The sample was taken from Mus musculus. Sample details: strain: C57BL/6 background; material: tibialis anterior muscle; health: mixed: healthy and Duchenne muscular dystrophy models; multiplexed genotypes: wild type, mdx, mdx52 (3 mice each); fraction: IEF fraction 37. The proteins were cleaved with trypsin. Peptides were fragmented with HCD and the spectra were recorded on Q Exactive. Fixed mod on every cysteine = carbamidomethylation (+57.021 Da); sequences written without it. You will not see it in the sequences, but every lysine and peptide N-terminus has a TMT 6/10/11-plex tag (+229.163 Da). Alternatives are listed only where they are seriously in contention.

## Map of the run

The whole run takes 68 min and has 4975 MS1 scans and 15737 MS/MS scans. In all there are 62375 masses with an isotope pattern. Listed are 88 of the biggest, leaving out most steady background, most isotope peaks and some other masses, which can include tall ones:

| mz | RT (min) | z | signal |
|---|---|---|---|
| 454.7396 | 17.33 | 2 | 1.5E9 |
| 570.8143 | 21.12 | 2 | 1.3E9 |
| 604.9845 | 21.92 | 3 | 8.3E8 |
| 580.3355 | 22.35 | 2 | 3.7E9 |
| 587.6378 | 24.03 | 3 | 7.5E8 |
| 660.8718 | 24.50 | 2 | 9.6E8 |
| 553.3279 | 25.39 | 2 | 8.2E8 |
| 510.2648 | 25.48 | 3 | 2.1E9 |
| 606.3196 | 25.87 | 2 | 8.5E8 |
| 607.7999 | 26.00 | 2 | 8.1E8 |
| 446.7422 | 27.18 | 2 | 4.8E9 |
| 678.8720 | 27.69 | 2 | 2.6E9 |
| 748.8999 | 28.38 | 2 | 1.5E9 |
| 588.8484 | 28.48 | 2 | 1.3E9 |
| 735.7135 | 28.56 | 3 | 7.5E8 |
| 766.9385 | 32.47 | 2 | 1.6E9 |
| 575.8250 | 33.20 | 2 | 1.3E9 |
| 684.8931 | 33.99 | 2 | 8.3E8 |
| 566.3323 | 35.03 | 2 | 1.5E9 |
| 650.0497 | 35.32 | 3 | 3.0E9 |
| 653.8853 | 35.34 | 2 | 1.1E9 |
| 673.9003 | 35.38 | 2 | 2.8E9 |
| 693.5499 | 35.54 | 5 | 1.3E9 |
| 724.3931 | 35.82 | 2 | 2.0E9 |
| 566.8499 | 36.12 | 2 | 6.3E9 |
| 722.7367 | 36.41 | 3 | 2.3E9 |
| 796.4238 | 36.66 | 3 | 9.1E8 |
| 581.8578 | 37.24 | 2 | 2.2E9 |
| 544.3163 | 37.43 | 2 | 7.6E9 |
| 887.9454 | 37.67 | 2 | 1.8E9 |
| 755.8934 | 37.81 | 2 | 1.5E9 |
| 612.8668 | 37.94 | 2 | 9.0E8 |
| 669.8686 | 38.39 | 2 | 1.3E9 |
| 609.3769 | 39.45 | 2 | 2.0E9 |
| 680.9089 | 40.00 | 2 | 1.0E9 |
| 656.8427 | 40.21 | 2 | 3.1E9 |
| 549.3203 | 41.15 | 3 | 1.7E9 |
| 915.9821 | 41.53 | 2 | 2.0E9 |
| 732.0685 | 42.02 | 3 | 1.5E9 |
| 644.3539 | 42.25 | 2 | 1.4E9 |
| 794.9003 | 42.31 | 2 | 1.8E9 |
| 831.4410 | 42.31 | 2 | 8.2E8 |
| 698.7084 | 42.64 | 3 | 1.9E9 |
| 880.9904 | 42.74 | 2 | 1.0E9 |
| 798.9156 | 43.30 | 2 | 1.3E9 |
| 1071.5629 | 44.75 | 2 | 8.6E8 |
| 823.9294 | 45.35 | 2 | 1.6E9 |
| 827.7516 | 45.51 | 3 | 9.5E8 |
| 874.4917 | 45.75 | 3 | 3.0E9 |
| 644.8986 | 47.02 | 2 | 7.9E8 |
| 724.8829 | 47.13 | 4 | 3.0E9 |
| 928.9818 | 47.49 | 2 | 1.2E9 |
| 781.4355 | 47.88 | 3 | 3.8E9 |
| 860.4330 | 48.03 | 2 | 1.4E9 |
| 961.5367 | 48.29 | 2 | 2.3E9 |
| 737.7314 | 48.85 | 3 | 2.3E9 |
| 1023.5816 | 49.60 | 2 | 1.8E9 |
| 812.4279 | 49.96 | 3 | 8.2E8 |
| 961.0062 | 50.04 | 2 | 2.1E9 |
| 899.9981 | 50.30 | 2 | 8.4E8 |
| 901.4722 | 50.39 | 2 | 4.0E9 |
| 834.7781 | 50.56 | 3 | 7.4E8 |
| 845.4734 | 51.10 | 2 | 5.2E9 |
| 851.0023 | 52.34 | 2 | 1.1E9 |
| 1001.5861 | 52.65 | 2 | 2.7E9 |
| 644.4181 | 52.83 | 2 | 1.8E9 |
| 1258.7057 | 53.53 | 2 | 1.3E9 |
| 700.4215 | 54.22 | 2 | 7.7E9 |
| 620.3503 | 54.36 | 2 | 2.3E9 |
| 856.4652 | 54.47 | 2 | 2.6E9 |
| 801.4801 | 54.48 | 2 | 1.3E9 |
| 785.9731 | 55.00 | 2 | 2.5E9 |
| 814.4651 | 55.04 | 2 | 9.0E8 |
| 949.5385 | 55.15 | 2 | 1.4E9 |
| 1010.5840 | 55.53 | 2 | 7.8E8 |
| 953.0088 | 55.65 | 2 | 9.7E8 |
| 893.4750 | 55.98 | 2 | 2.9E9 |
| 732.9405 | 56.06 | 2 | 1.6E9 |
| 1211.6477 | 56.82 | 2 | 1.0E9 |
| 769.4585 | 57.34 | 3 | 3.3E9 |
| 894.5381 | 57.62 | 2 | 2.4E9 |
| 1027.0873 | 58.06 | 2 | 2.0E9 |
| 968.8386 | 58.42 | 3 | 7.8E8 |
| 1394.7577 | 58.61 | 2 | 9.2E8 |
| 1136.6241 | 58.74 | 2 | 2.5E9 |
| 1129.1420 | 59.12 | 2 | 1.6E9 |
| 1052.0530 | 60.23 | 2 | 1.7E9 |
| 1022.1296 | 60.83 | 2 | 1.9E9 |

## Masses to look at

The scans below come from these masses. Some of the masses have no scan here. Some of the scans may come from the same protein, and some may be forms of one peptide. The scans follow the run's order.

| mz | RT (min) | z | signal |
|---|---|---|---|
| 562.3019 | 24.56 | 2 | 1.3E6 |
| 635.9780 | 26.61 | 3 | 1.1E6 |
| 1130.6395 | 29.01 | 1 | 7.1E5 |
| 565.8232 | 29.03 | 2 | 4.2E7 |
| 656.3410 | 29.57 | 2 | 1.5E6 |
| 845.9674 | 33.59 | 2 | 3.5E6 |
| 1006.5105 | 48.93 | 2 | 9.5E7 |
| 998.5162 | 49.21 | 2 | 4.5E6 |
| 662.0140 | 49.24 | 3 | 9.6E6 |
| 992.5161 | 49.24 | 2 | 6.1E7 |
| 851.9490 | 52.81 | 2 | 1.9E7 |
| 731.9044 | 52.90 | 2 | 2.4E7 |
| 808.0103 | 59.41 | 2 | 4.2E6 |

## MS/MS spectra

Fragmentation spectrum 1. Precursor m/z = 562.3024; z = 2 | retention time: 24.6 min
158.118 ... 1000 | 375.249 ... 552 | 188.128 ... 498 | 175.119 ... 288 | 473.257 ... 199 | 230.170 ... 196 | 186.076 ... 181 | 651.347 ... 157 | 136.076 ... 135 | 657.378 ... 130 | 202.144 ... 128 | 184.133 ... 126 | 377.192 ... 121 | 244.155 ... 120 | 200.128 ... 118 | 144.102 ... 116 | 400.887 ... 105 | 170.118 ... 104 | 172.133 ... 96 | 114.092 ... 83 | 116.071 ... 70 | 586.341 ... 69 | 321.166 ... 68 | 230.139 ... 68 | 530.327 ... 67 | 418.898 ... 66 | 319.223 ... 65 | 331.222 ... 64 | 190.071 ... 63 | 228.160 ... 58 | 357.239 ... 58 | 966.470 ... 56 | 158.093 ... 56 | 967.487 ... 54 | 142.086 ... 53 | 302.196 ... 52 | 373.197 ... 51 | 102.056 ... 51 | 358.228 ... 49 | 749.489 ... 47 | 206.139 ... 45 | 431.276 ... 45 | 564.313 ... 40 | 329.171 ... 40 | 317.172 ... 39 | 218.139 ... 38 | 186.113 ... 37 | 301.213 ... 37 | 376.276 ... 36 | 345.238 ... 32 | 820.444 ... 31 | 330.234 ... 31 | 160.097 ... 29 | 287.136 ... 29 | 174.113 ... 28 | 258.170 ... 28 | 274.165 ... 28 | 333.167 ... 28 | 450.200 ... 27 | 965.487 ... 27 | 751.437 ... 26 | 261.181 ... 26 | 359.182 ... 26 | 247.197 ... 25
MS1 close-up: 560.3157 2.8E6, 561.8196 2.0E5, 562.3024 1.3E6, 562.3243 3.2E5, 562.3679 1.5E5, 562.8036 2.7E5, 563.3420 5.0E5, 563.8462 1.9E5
Peak assignments:
imm(E)	102.056
imm(Y)	136.076
y1-NH3	158.093
y1	175.119
cleaved tag	230.170
y2-NH3	287.136
y5-H2O^2+	317.172
a1	330.234
b1	358.228
y3-NH3	450.200
b2	473.257
b3	586.341
y5	651.347
b4	657.378
b5	820.444
Candidates:
  QDLAYER - confident
Source protein: Eukaryotic translation initiation factor 3 subunit L (Eif3l, Q8QZY1)

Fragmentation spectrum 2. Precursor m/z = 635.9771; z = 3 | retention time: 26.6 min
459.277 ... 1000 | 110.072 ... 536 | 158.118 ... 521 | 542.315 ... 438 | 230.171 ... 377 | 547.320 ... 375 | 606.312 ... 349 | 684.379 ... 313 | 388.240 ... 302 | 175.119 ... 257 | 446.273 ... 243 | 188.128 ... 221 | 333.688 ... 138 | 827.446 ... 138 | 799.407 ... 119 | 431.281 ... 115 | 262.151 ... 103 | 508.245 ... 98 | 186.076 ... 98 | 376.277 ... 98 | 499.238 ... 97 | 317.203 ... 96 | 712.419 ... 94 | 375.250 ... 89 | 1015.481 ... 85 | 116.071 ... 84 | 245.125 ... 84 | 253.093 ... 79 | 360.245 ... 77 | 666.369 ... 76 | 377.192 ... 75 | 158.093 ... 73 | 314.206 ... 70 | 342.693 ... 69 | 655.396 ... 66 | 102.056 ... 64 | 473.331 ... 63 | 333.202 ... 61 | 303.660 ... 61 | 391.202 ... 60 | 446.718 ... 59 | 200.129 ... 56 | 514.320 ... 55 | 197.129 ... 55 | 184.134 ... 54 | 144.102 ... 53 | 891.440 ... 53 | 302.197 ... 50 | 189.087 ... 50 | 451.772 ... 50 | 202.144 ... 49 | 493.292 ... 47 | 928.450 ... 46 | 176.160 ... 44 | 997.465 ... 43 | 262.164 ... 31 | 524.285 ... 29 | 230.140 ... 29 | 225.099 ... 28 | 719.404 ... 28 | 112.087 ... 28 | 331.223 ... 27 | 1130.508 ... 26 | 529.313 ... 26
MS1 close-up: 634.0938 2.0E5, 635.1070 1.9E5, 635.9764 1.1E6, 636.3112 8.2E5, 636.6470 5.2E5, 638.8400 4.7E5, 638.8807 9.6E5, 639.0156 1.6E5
Peak assignments:
imm(E)	102.056
imm(H)	110.072
imm(R-NH3)	112.087
y1-NH3	158.093
y1	175.119
int. DH-CO	225.099
cleaved tag	230.171
y2-NH3	245.125
int. DH	253.093
y2	262.151
b1	317.203
y6-H2O^2+	333.688
y6^2+	342.693
a2	360.245
b2	388.240
y7-H2O^2+	391.202
a3	431.281
y4	446.273
b3	459.277
y9-H2O^2+	499.238
y9^2+	508.245
y5-H2O	529.313
b4-CH4SO	542.315
y5	547.320
b4	606.312
b5-CH4SO	655.396
y6-H2O	666.369
y6	684.379
b6-CH4SO	712.419
b5	719.404
y7	799.407
b7-CH4SO	827.446
b7	891.440
y8	928.450
y9-H2O	997.465
y9	1015.481
y10	1130.508
Candidates:
  SAAM[Oxidation]LGN[Deamidated]SEDHTALSR - confident
Source protein: Sorting nexin-2 (Snx2, Q9CWK8)

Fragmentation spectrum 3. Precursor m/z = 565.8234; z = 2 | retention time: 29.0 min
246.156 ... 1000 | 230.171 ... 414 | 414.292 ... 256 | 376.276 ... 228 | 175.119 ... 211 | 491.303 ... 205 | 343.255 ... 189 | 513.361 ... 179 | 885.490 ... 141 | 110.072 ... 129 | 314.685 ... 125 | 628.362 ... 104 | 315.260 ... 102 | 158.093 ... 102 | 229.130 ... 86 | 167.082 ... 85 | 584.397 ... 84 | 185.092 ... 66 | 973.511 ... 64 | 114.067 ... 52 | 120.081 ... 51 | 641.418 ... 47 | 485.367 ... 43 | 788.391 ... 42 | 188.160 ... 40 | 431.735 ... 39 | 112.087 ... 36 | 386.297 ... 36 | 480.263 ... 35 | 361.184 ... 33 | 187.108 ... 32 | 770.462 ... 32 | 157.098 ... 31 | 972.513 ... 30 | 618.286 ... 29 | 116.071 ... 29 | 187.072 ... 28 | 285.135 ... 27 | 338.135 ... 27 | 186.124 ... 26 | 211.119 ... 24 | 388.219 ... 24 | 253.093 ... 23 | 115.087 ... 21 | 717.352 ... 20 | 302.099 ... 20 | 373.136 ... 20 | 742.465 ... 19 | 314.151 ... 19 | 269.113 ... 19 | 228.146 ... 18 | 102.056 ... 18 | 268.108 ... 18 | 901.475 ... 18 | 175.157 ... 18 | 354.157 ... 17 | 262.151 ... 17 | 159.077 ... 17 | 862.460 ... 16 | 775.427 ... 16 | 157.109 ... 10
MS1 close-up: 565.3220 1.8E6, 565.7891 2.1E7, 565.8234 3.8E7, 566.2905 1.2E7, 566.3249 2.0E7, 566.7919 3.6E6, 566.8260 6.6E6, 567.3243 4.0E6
Peak assignments:
imm(E)	102.056
imm(R-NH3)	112.087
y1-H2O	157.109
y1-NH3	158.093
int. GE-CO	159.077
y1	175.119
int. GE	187.072
y2-H2O	228.146
y2-NH3	229.130
cleaved tag	230.171
y2	246.156
int. GED	302.099
a1	315.260
b1	343.255
y3	361.184
int. AGED	373.136
a2	386.297
b2	414.292
a3	485.367
b3	513.361
b4	584.397
y6	618.286
b5	641.418
y7	717.352
a6	742.465
b6	770.462
y8	788.391
b7	885.490
Candidates:
  LAVAGEDAR - confident
Source protein: Coronin-7 (Coro7, Q9D2V7)

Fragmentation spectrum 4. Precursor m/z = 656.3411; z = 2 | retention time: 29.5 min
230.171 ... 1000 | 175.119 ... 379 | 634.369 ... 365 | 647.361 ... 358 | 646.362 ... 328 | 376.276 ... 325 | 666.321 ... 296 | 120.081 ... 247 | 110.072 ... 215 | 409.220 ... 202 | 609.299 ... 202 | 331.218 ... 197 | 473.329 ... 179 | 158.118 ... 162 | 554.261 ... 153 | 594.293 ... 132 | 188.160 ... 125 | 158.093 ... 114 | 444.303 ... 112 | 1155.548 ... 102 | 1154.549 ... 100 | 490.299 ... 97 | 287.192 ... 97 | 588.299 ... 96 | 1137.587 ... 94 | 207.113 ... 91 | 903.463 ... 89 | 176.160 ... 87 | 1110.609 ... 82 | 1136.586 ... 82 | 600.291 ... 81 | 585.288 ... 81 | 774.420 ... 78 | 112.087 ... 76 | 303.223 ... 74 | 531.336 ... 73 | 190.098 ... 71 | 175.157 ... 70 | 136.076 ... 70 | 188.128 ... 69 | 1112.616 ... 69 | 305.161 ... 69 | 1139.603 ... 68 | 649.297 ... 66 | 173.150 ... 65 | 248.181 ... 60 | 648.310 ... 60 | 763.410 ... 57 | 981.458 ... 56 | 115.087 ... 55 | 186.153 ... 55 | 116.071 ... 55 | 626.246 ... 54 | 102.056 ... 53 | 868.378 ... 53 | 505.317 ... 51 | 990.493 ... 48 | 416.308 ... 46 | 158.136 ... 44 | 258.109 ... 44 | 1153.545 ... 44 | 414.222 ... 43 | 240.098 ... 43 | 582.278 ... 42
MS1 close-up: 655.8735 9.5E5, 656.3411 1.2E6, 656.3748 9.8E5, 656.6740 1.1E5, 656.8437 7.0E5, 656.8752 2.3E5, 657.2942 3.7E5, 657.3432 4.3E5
Peak assignments:
imm(E)	102.056
imm(R-NH3)	112.087
imm(F)	120.081
y1-NH3	158.093
y1	175.119
cleaved tag	230.171
a1	303.223
y2-NH3	305.161
b1	331.218
y3	409.220
a2	416.308
b2	444.303
b3	531.336
b4	646.362
y5-H2O	648.310
y5-NH3	649.297
y5	666.321
b5	774.420
y7	868.378
b6	903.463
y8	981.458
b7	990.493
Candidates:
  TISDQESFR - confident
Source protein: Unconventional myosin-X (Myo10, F8VQB6)

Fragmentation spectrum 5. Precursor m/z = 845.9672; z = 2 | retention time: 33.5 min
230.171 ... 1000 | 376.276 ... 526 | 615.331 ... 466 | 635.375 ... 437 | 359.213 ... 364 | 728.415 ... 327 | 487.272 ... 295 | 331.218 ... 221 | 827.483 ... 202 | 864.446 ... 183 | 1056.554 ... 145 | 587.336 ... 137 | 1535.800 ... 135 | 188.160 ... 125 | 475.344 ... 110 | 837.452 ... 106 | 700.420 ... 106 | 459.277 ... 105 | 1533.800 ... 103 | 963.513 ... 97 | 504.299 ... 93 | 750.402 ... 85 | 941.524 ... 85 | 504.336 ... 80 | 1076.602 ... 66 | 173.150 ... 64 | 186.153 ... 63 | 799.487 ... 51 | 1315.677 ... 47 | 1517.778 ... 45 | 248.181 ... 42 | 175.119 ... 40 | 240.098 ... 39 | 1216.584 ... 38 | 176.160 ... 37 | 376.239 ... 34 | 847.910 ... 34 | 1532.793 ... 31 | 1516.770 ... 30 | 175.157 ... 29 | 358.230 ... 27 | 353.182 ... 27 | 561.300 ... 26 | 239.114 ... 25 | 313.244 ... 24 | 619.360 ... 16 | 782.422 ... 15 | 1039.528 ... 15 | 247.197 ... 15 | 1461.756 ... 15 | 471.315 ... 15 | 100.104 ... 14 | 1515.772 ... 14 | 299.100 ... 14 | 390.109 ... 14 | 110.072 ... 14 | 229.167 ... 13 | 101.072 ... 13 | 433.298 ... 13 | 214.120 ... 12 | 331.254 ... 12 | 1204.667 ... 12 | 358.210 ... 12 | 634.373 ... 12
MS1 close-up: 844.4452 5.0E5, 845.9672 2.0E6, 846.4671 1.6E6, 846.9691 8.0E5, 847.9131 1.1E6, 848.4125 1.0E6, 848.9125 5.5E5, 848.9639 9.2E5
Peak assignments:
imm(Q)	101.072
int. VN	214.120
cleaved tag	230.171
a1	331.218
b1	359.213
y1	376.276
int. NDC	390.109
a2	459.277
y2	475.344
b2	487.272
a3	587.336
b3	615.331
y3	635.375
a4	700.420
b4	728.415
y4	750.402
a5	799.487
b5	827.483
parent-NH3^2+	837.452
y5	864.446
b6	941.524
y6	963.513
b7-NH3	1039.528
b7	1056.554
y7	1076.602
y8	1204.667
b8	1216.584
Candidates:
  EQQLVNDCVK - confident
Source protein: Trafficking kinesin-binding protein 1 (Trak1, Q6PD31)

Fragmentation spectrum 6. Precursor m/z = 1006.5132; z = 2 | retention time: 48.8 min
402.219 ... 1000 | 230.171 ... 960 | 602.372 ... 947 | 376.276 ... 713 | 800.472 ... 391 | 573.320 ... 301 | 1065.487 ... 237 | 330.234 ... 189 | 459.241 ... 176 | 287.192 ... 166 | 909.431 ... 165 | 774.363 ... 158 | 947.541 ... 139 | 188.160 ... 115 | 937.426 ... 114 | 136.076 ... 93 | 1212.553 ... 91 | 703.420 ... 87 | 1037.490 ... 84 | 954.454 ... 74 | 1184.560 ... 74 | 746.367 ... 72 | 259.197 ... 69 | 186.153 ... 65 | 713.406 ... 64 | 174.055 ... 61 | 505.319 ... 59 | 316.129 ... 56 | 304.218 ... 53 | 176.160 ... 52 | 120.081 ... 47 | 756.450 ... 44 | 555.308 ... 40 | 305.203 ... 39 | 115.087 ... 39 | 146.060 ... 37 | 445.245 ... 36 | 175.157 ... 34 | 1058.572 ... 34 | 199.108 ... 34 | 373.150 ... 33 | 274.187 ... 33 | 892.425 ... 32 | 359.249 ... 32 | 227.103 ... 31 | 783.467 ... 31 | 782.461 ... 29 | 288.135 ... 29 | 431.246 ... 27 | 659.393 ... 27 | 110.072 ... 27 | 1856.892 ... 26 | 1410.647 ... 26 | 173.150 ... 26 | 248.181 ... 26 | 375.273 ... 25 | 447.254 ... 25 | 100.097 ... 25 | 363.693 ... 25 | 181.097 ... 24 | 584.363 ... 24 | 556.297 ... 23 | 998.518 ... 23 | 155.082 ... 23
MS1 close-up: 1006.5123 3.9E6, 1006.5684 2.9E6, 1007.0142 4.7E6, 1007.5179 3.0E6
Peak assignments:
imm(F)	120.081
imm(Y)	136.076
int. GP	155.082
int. PT-H2O	181.097
int. PT	199.108
int. PE	227.103
cleaved tag	230.171
a1	259.197
b1	287.192
int. PW[Dioxidation]-CO	288.135
int. PW[Dioxidation]	316.129
y1-NH3	359.249
int. GPW[Dioxidation]	373.150
y1	376.276
b2	402.219
a3	431.246
b3	459.241
y2	505.319
b4	556.297
y3-H2O	584.363
y3	602.372
y4	703.420
a5	746.367
b5	774.363
y5-H2O	782.461
y5	800.472
a6	909.431
b6	937.426
y6	947.541
a7	1037.490
y7-NH3	1058.572
b7	1065.487
a8	1184.560
b8	1212.553
b10	1410.647
Candidates:
  GDGPW[Dioxidation]YQFPTPEK - probable
Source protein: NADH dehydrogenase [ubiquinone] 1 beta subcomplex subunit 5, mitochondrial (Ndufb5, Q9CQH3)

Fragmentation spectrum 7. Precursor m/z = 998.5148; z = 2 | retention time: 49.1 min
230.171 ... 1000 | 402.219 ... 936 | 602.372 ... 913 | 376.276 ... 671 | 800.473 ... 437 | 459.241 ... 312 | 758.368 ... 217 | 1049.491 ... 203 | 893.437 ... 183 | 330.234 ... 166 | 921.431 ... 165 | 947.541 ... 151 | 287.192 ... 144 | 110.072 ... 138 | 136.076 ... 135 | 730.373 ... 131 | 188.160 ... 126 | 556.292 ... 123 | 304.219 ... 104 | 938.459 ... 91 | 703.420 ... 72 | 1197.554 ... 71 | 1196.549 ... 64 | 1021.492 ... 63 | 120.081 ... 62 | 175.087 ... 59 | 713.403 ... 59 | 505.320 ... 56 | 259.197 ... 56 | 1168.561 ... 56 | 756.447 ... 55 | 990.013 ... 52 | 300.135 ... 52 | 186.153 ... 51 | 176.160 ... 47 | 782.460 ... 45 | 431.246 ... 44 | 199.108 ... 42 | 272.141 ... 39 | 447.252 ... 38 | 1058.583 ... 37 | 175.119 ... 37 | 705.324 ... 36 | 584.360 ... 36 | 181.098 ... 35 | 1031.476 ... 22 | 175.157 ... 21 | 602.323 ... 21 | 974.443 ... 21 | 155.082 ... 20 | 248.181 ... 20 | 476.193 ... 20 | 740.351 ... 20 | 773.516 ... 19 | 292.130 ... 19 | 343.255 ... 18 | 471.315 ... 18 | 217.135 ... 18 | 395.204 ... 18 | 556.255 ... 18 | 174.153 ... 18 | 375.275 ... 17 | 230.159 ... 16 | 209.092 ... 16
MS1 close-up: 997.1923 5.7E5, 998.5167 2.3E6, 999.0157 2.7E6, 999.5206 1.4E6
Compared with scan 6, this peptide measures about 16.00 Da lighter. Recurring here: that scan's b3, b4, y1, y2, y3, y4, y5 and y6. Shifted by that mass: scan 6's b5 to 758.368, b6 to 921.431, b7 to 1049.491, b8 to 1196.549.
Peak assignments:
imm(F)	120.081
imm(Y)	136.076
int. GP	155.082
int. PT-H2O	181.098
int. PT	199.108
cleaved tag	230.171
a1	259.197
int. PW[Oxidation]-CO	272.141
b1	287.192
int. YQ	292.130
int. PW[Oxidation]	300.135
y1	376.276
b2	402.219
a3	431.246
b3	459.241
y2	505.320
b4	556.292
y3-H2O	584.360
y3	602.372
y4	703.420
a5	730.373
b5-H2O	740.351
b5	758.368
y5-H2O	782.460
y5	800.473
a6	893.437
b6	921.431
y6	947.541
a7	1021.492
b7-H2O	1031.476
b7	1049.491
y7-NH3	1058.583
a8	1168.561
b8	1196.549
b8 13C	1197.554
Candidates:
  GDGPW[Oxidation]YQFPTPEK - likely
Source protein: NADH dehydrogenase [ubiquinone] 1 beta subcomplex subunit 5, mitochondrial (Ndufb5, Q9CQH3), if the peptide is right

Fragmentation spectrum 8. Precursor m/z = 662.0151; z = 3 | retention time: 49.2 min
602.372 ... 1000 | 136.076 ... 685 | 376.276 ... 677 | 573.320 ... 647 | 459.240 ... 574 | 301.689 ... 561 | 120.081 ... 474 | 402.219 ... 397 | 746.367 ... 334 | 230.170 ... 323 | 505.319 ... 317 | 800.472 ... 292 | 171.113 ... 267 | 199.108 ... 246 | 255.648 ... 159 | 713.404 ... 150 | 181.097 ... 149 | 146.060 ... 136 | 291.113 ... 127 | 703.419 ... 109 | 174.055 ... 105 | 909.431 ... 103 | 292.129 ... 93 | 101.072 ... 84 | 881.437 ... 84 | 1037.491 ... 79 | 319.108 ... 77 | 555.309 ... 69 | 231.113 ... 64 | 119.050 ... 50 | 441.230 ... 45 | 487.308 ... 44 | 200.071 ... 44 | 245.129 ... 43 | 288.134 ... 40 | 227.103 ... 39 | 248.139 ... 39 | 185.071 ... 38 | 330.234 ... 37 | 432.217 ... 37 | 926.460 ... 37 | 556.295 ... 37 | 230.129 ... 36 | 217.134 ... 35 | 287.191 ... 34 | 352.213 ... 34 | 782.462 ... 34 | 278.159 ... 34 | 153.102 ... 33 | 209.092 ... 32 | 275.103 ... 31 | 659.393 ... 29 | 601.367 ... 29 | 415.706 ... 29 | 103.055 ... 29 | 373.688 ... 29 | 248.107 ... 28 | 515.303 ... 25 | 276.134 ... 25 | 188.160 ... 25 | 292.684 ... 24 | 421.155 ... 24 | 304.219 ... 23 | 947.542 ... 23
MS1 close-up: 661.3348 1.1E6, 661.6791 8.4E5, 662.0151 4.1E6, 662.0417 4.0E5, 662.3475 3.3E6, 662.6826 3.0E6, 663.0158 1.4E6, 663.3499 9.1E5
Compared with scan 6, the neutral mass is about 27.99 Da lighter. Shared peaks include that scan's b3, b4, y1, y2, y3, y4, y5 and y6. Shifted by that mass: scan 6's b5 to 746.367, b6 to 909.431, b7 to 1037.491.
Peak assignments:
imm(Q)	101.072
imm(F)	120.081
imm(Y)	136.076
int. PT-CO	171.113
int. PT-H2O	181.097
int. PT	199.108
int. PE-H2O	209.092
int. FP-CO	217.134
int. PE	227.103
cleaved tag	230.170
int. FP	245.129
int. QF-CO	248.139
int. QF	276.134
b1	287.191
int. PW[Trp->Kynurenin]	288.134
int. YQ	292.129
y3-H2O^2+	292.684
y3^2+	301.689
y4^2+	352.213
y1	376.276
b2	402.219
b3-H2O	441.230
b3	459.240
y2-H2O	487.308
y2	505.319
b4	556.295
y3	602.372
y4	703.419
b5	746.367
y5-H2O	782.462
y5	800.472
a6	881.437
b6	909.431
y6	947.542
b7	1037.491
Candidates:
  GDGPW[Trp->Kynurenin]YQFPTPEK - probable
Source protein: NADH dehydrogenase [ubiquinone] 1 beta subcomplex subunit 5, mitochondrial (Ndufb5, Q9CQH3)

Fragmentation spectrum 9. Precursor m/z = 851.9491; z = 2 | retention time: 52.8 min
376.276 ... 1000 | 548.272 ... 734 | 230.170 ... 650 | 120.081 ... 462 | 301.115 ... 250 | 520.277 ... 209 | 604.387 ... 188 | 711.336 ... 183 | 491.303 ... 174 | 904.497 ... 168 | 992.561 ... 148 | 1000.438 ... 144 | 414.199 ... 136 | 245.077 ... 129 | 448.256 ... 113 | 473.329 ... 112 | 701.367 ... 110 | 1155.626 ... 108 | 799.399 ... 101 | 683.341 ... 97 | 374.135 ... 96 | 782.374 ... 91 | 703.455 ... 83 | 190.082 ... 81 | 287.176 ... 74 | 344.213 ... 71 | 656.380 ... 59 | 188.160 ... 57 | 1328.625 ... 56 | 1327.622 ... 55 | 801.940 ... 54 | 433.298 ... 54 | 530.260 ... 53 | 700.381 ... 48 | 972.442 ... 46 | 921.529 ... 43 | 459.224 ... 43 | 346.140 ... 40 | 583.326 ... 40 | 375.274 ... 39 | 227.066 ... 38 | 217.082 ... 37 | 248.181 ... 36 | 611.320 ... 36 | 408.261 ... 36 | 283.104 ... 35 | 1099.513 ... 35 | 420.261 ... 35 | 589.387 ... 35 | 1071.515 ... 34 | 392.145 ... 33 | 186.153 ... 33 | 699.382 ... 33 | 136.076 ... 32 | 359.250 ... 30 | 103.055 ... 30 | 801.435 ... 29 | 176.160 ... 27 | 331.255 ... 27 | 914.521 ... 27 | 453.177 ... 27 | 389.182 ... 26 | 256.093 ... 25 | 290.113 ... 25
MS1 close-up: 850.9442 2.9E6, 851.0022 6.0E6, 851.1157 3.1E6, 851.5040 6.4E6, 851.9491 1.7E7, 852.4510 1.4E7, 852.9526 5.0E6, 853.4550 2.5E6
Peak assignments:
imm(F)	120.081
cleaved tag	230.170
b1	344.213
y1-NH3	359.250
y1	376.276
y2	491.303
y3	604.387
y4	703.455
a6	972.442
b6	1000.438
a7	1071.515
b7	1099.513
b9	1327.622
b9 13C	1328.625
Candidates:
  NLDFQDVLDK with a potassium ion in place of a proton (+37.956 Da) (unlocalised) - probable
Source protein: RNA-splicing ligase RtcB homolog (Rtcb, Q99LF4)

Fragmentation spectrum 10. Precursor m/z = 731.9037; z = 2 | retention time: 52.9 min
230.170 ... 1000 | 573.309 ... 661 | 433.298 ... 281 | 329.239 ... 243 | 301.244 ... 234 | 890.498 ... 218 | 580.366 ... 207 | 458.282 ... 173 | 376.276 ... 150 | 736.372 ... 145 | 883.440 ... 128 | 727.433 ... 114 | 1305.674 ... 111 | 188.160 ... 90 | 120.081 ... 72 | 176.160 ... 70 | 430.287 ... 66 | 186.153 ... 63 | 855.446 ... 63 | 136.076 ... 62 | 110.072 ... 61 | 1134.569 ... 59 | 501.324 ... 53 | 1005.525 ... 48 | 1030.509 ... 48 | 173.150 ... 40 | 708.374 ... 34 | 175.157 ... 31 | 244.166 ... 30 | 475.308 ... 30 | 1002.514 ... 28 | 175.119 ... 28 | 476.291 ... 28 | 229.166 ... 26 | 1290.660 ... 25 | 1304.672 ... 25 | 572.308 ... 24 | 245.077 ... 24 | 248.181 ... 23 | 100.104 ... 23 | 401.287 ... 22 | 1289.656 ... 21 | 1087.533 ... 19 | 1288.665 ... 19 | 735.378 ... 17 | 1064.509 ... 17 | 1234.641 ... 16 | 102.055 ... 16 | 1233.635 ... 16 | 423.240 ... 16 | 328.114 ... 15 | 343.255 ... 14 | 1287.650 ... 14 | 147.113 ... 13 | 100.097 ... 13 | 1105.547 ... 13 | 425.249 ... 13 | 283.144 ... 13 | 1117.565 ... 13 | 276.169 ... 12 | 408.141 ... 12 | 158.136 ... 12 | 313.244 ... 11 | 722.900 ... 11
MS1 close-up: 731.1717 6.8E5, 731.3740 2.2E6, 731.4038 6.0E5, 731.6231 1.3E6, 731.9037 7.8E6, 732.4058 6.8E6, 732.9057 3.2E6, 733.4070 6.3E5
Peak assignments:
imm(E)	102.055
imm(F)	120.081
imm(Y)	136.076
cleaved tag	230.170
int. ED	245.077
a1	301.244
b1	329.239
y1	376.276
int. EDY	408.141
a2	430.287
y2	433.298
b2	458.282
b3	573.309
y3	580.366
a4	708.374
parent-H2O^2+	722.900
y4	727.433
b4	736.372
a5	855.446
b5	883.440
y5	890.498
a6	1002.514
y6	1005.525
b6	1030.509
b7	1087.533
y7	1134.569
Candidates:
  VEDYFFGK - confident
Source protein: Endoplasmic reticulum aminopeptidase 1 (Erap1, Q9EQH2)

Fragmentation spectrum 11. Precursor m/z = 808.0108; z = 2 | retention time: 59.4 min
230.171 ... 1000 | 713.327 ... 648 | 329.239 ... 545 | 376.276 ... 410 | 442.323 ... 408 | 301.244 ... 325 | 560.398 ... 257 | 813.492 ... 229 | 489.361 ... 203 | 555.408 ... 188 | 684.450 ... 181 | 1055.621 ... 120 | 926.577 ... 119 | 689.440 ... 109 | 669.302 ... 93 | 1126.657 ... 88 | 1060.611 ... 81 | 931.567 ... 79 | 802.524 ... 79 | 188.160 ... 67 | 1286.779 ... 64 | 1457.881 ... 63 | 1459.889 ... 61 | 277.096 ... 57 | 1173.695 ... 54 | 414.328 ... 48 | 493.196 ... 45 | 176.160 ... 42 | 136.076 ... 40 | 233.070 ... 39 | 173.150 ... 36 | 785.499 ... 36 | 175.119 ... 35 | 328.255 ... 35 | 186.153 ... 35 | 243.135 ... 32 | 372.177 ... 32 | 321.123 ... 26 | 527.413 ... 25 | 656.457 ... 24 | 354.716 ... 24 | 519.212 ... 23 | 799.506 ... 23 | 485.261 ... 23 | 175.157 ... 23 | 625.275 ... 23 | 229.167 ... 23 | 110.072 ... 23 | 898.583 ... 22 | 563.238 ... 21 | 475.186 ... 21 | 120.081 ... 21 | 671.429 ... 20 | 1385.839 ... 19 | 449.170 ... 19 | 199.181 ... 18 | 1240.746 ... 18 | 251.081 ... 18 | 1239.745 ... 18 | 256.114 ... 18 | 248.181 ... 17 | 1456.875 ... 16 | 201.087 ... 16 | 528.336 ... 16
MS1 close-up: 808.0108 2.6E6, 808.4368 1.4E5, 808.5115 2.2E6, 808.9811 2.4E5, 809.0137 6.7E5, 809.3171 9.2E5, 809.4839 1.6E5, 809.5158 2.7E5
Peak assignments:
int. EA	201.087
cleaved tag	230.171
int. LE	243.135
a1	301.244
b1	329.239
int. LEE	372.177
y1	376.276
a2	414.328
b2	442.323
int. LLEE	485.261
y2	489.361
a3	527.413
b3	555.408
y3	560.398
a4	656.457
y4-H2O	671.429
b4	684.450
y4	689.440
y5-NH3	785.499
y5	802.524
b5	813.492
a6	898.583
b6	926.577
y6	931.567
b7	1055.621
y7	1060.611
b8	1126.657
y8	1173.695
b9	1239.745
b9 13C	1240.746
y9	1286.779
Candidates:
  VLLEELEALK - confident
Source protein: A-kinase anchor protein 9 (Akap9, Q70FJ1)

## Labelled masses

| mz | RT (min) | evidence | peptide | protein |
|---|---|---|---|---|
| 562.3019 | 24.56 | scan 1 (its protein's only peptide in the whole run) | QDLAYER | Eif3l (rests on one peptide) |
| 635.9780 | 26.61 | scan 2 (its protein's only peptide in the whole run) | SAAM[Oxidation]LGN[Deamidated]SEDHTALSR | Snx2 (rests on one peptide) |
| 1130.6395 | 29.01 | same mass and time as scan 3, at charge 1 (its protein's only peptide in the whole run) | LAVAGEDAR | Coro7 (rests on one peptide) |
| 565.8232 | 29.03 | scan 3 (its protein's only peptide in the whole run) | LAVAGEDAR | Coro7 (rests on one peptide) |
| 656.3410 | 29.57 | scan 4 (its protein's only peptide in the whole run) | TISDQESFR | Myo10 (rests on one peptide) |
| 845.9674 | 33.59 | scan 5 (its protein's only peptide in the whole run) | EQQLVNDCVK | Trak1 (rests on one peptide) |
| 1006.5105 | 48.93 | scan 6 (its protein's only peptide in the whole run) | GDGPW[Dioxidation]YQFPTPEK | Ndufb5 (rests on one peptide) |
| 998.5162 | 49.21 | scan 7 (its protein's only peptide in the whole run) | GDGPW[Oxidation]YQFPTPEK (uncertain) | Ndufb5, if the peptide is right (rests on one peptide) |
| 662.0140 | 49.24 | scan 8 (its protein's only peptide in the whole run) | GDGPW[Trp->Kynurenin]YQFPTPEK | Ndufb5 (rests on one peptide) |
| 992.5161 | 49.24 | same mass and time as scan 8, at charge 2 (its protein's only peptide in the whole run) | GDGPW[Trp->Kynurenin]YQFPTPEK | Ndufb5 (rests on one peptide) |
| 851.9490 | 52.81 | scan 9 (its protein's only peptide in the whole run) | NLDFQDVLDK + a potassium ion in place of a proton (+37.956 Da) (site open) | Rtcb (rests on one peptide) |
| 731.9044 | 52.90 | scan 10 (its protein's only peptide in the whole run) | VEDYFFGK | Erap1 (rests on one peptide) |
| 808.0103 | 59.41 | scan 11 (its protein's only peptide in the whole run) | VLLEELEALK | Akap9 (rests on one peptide) |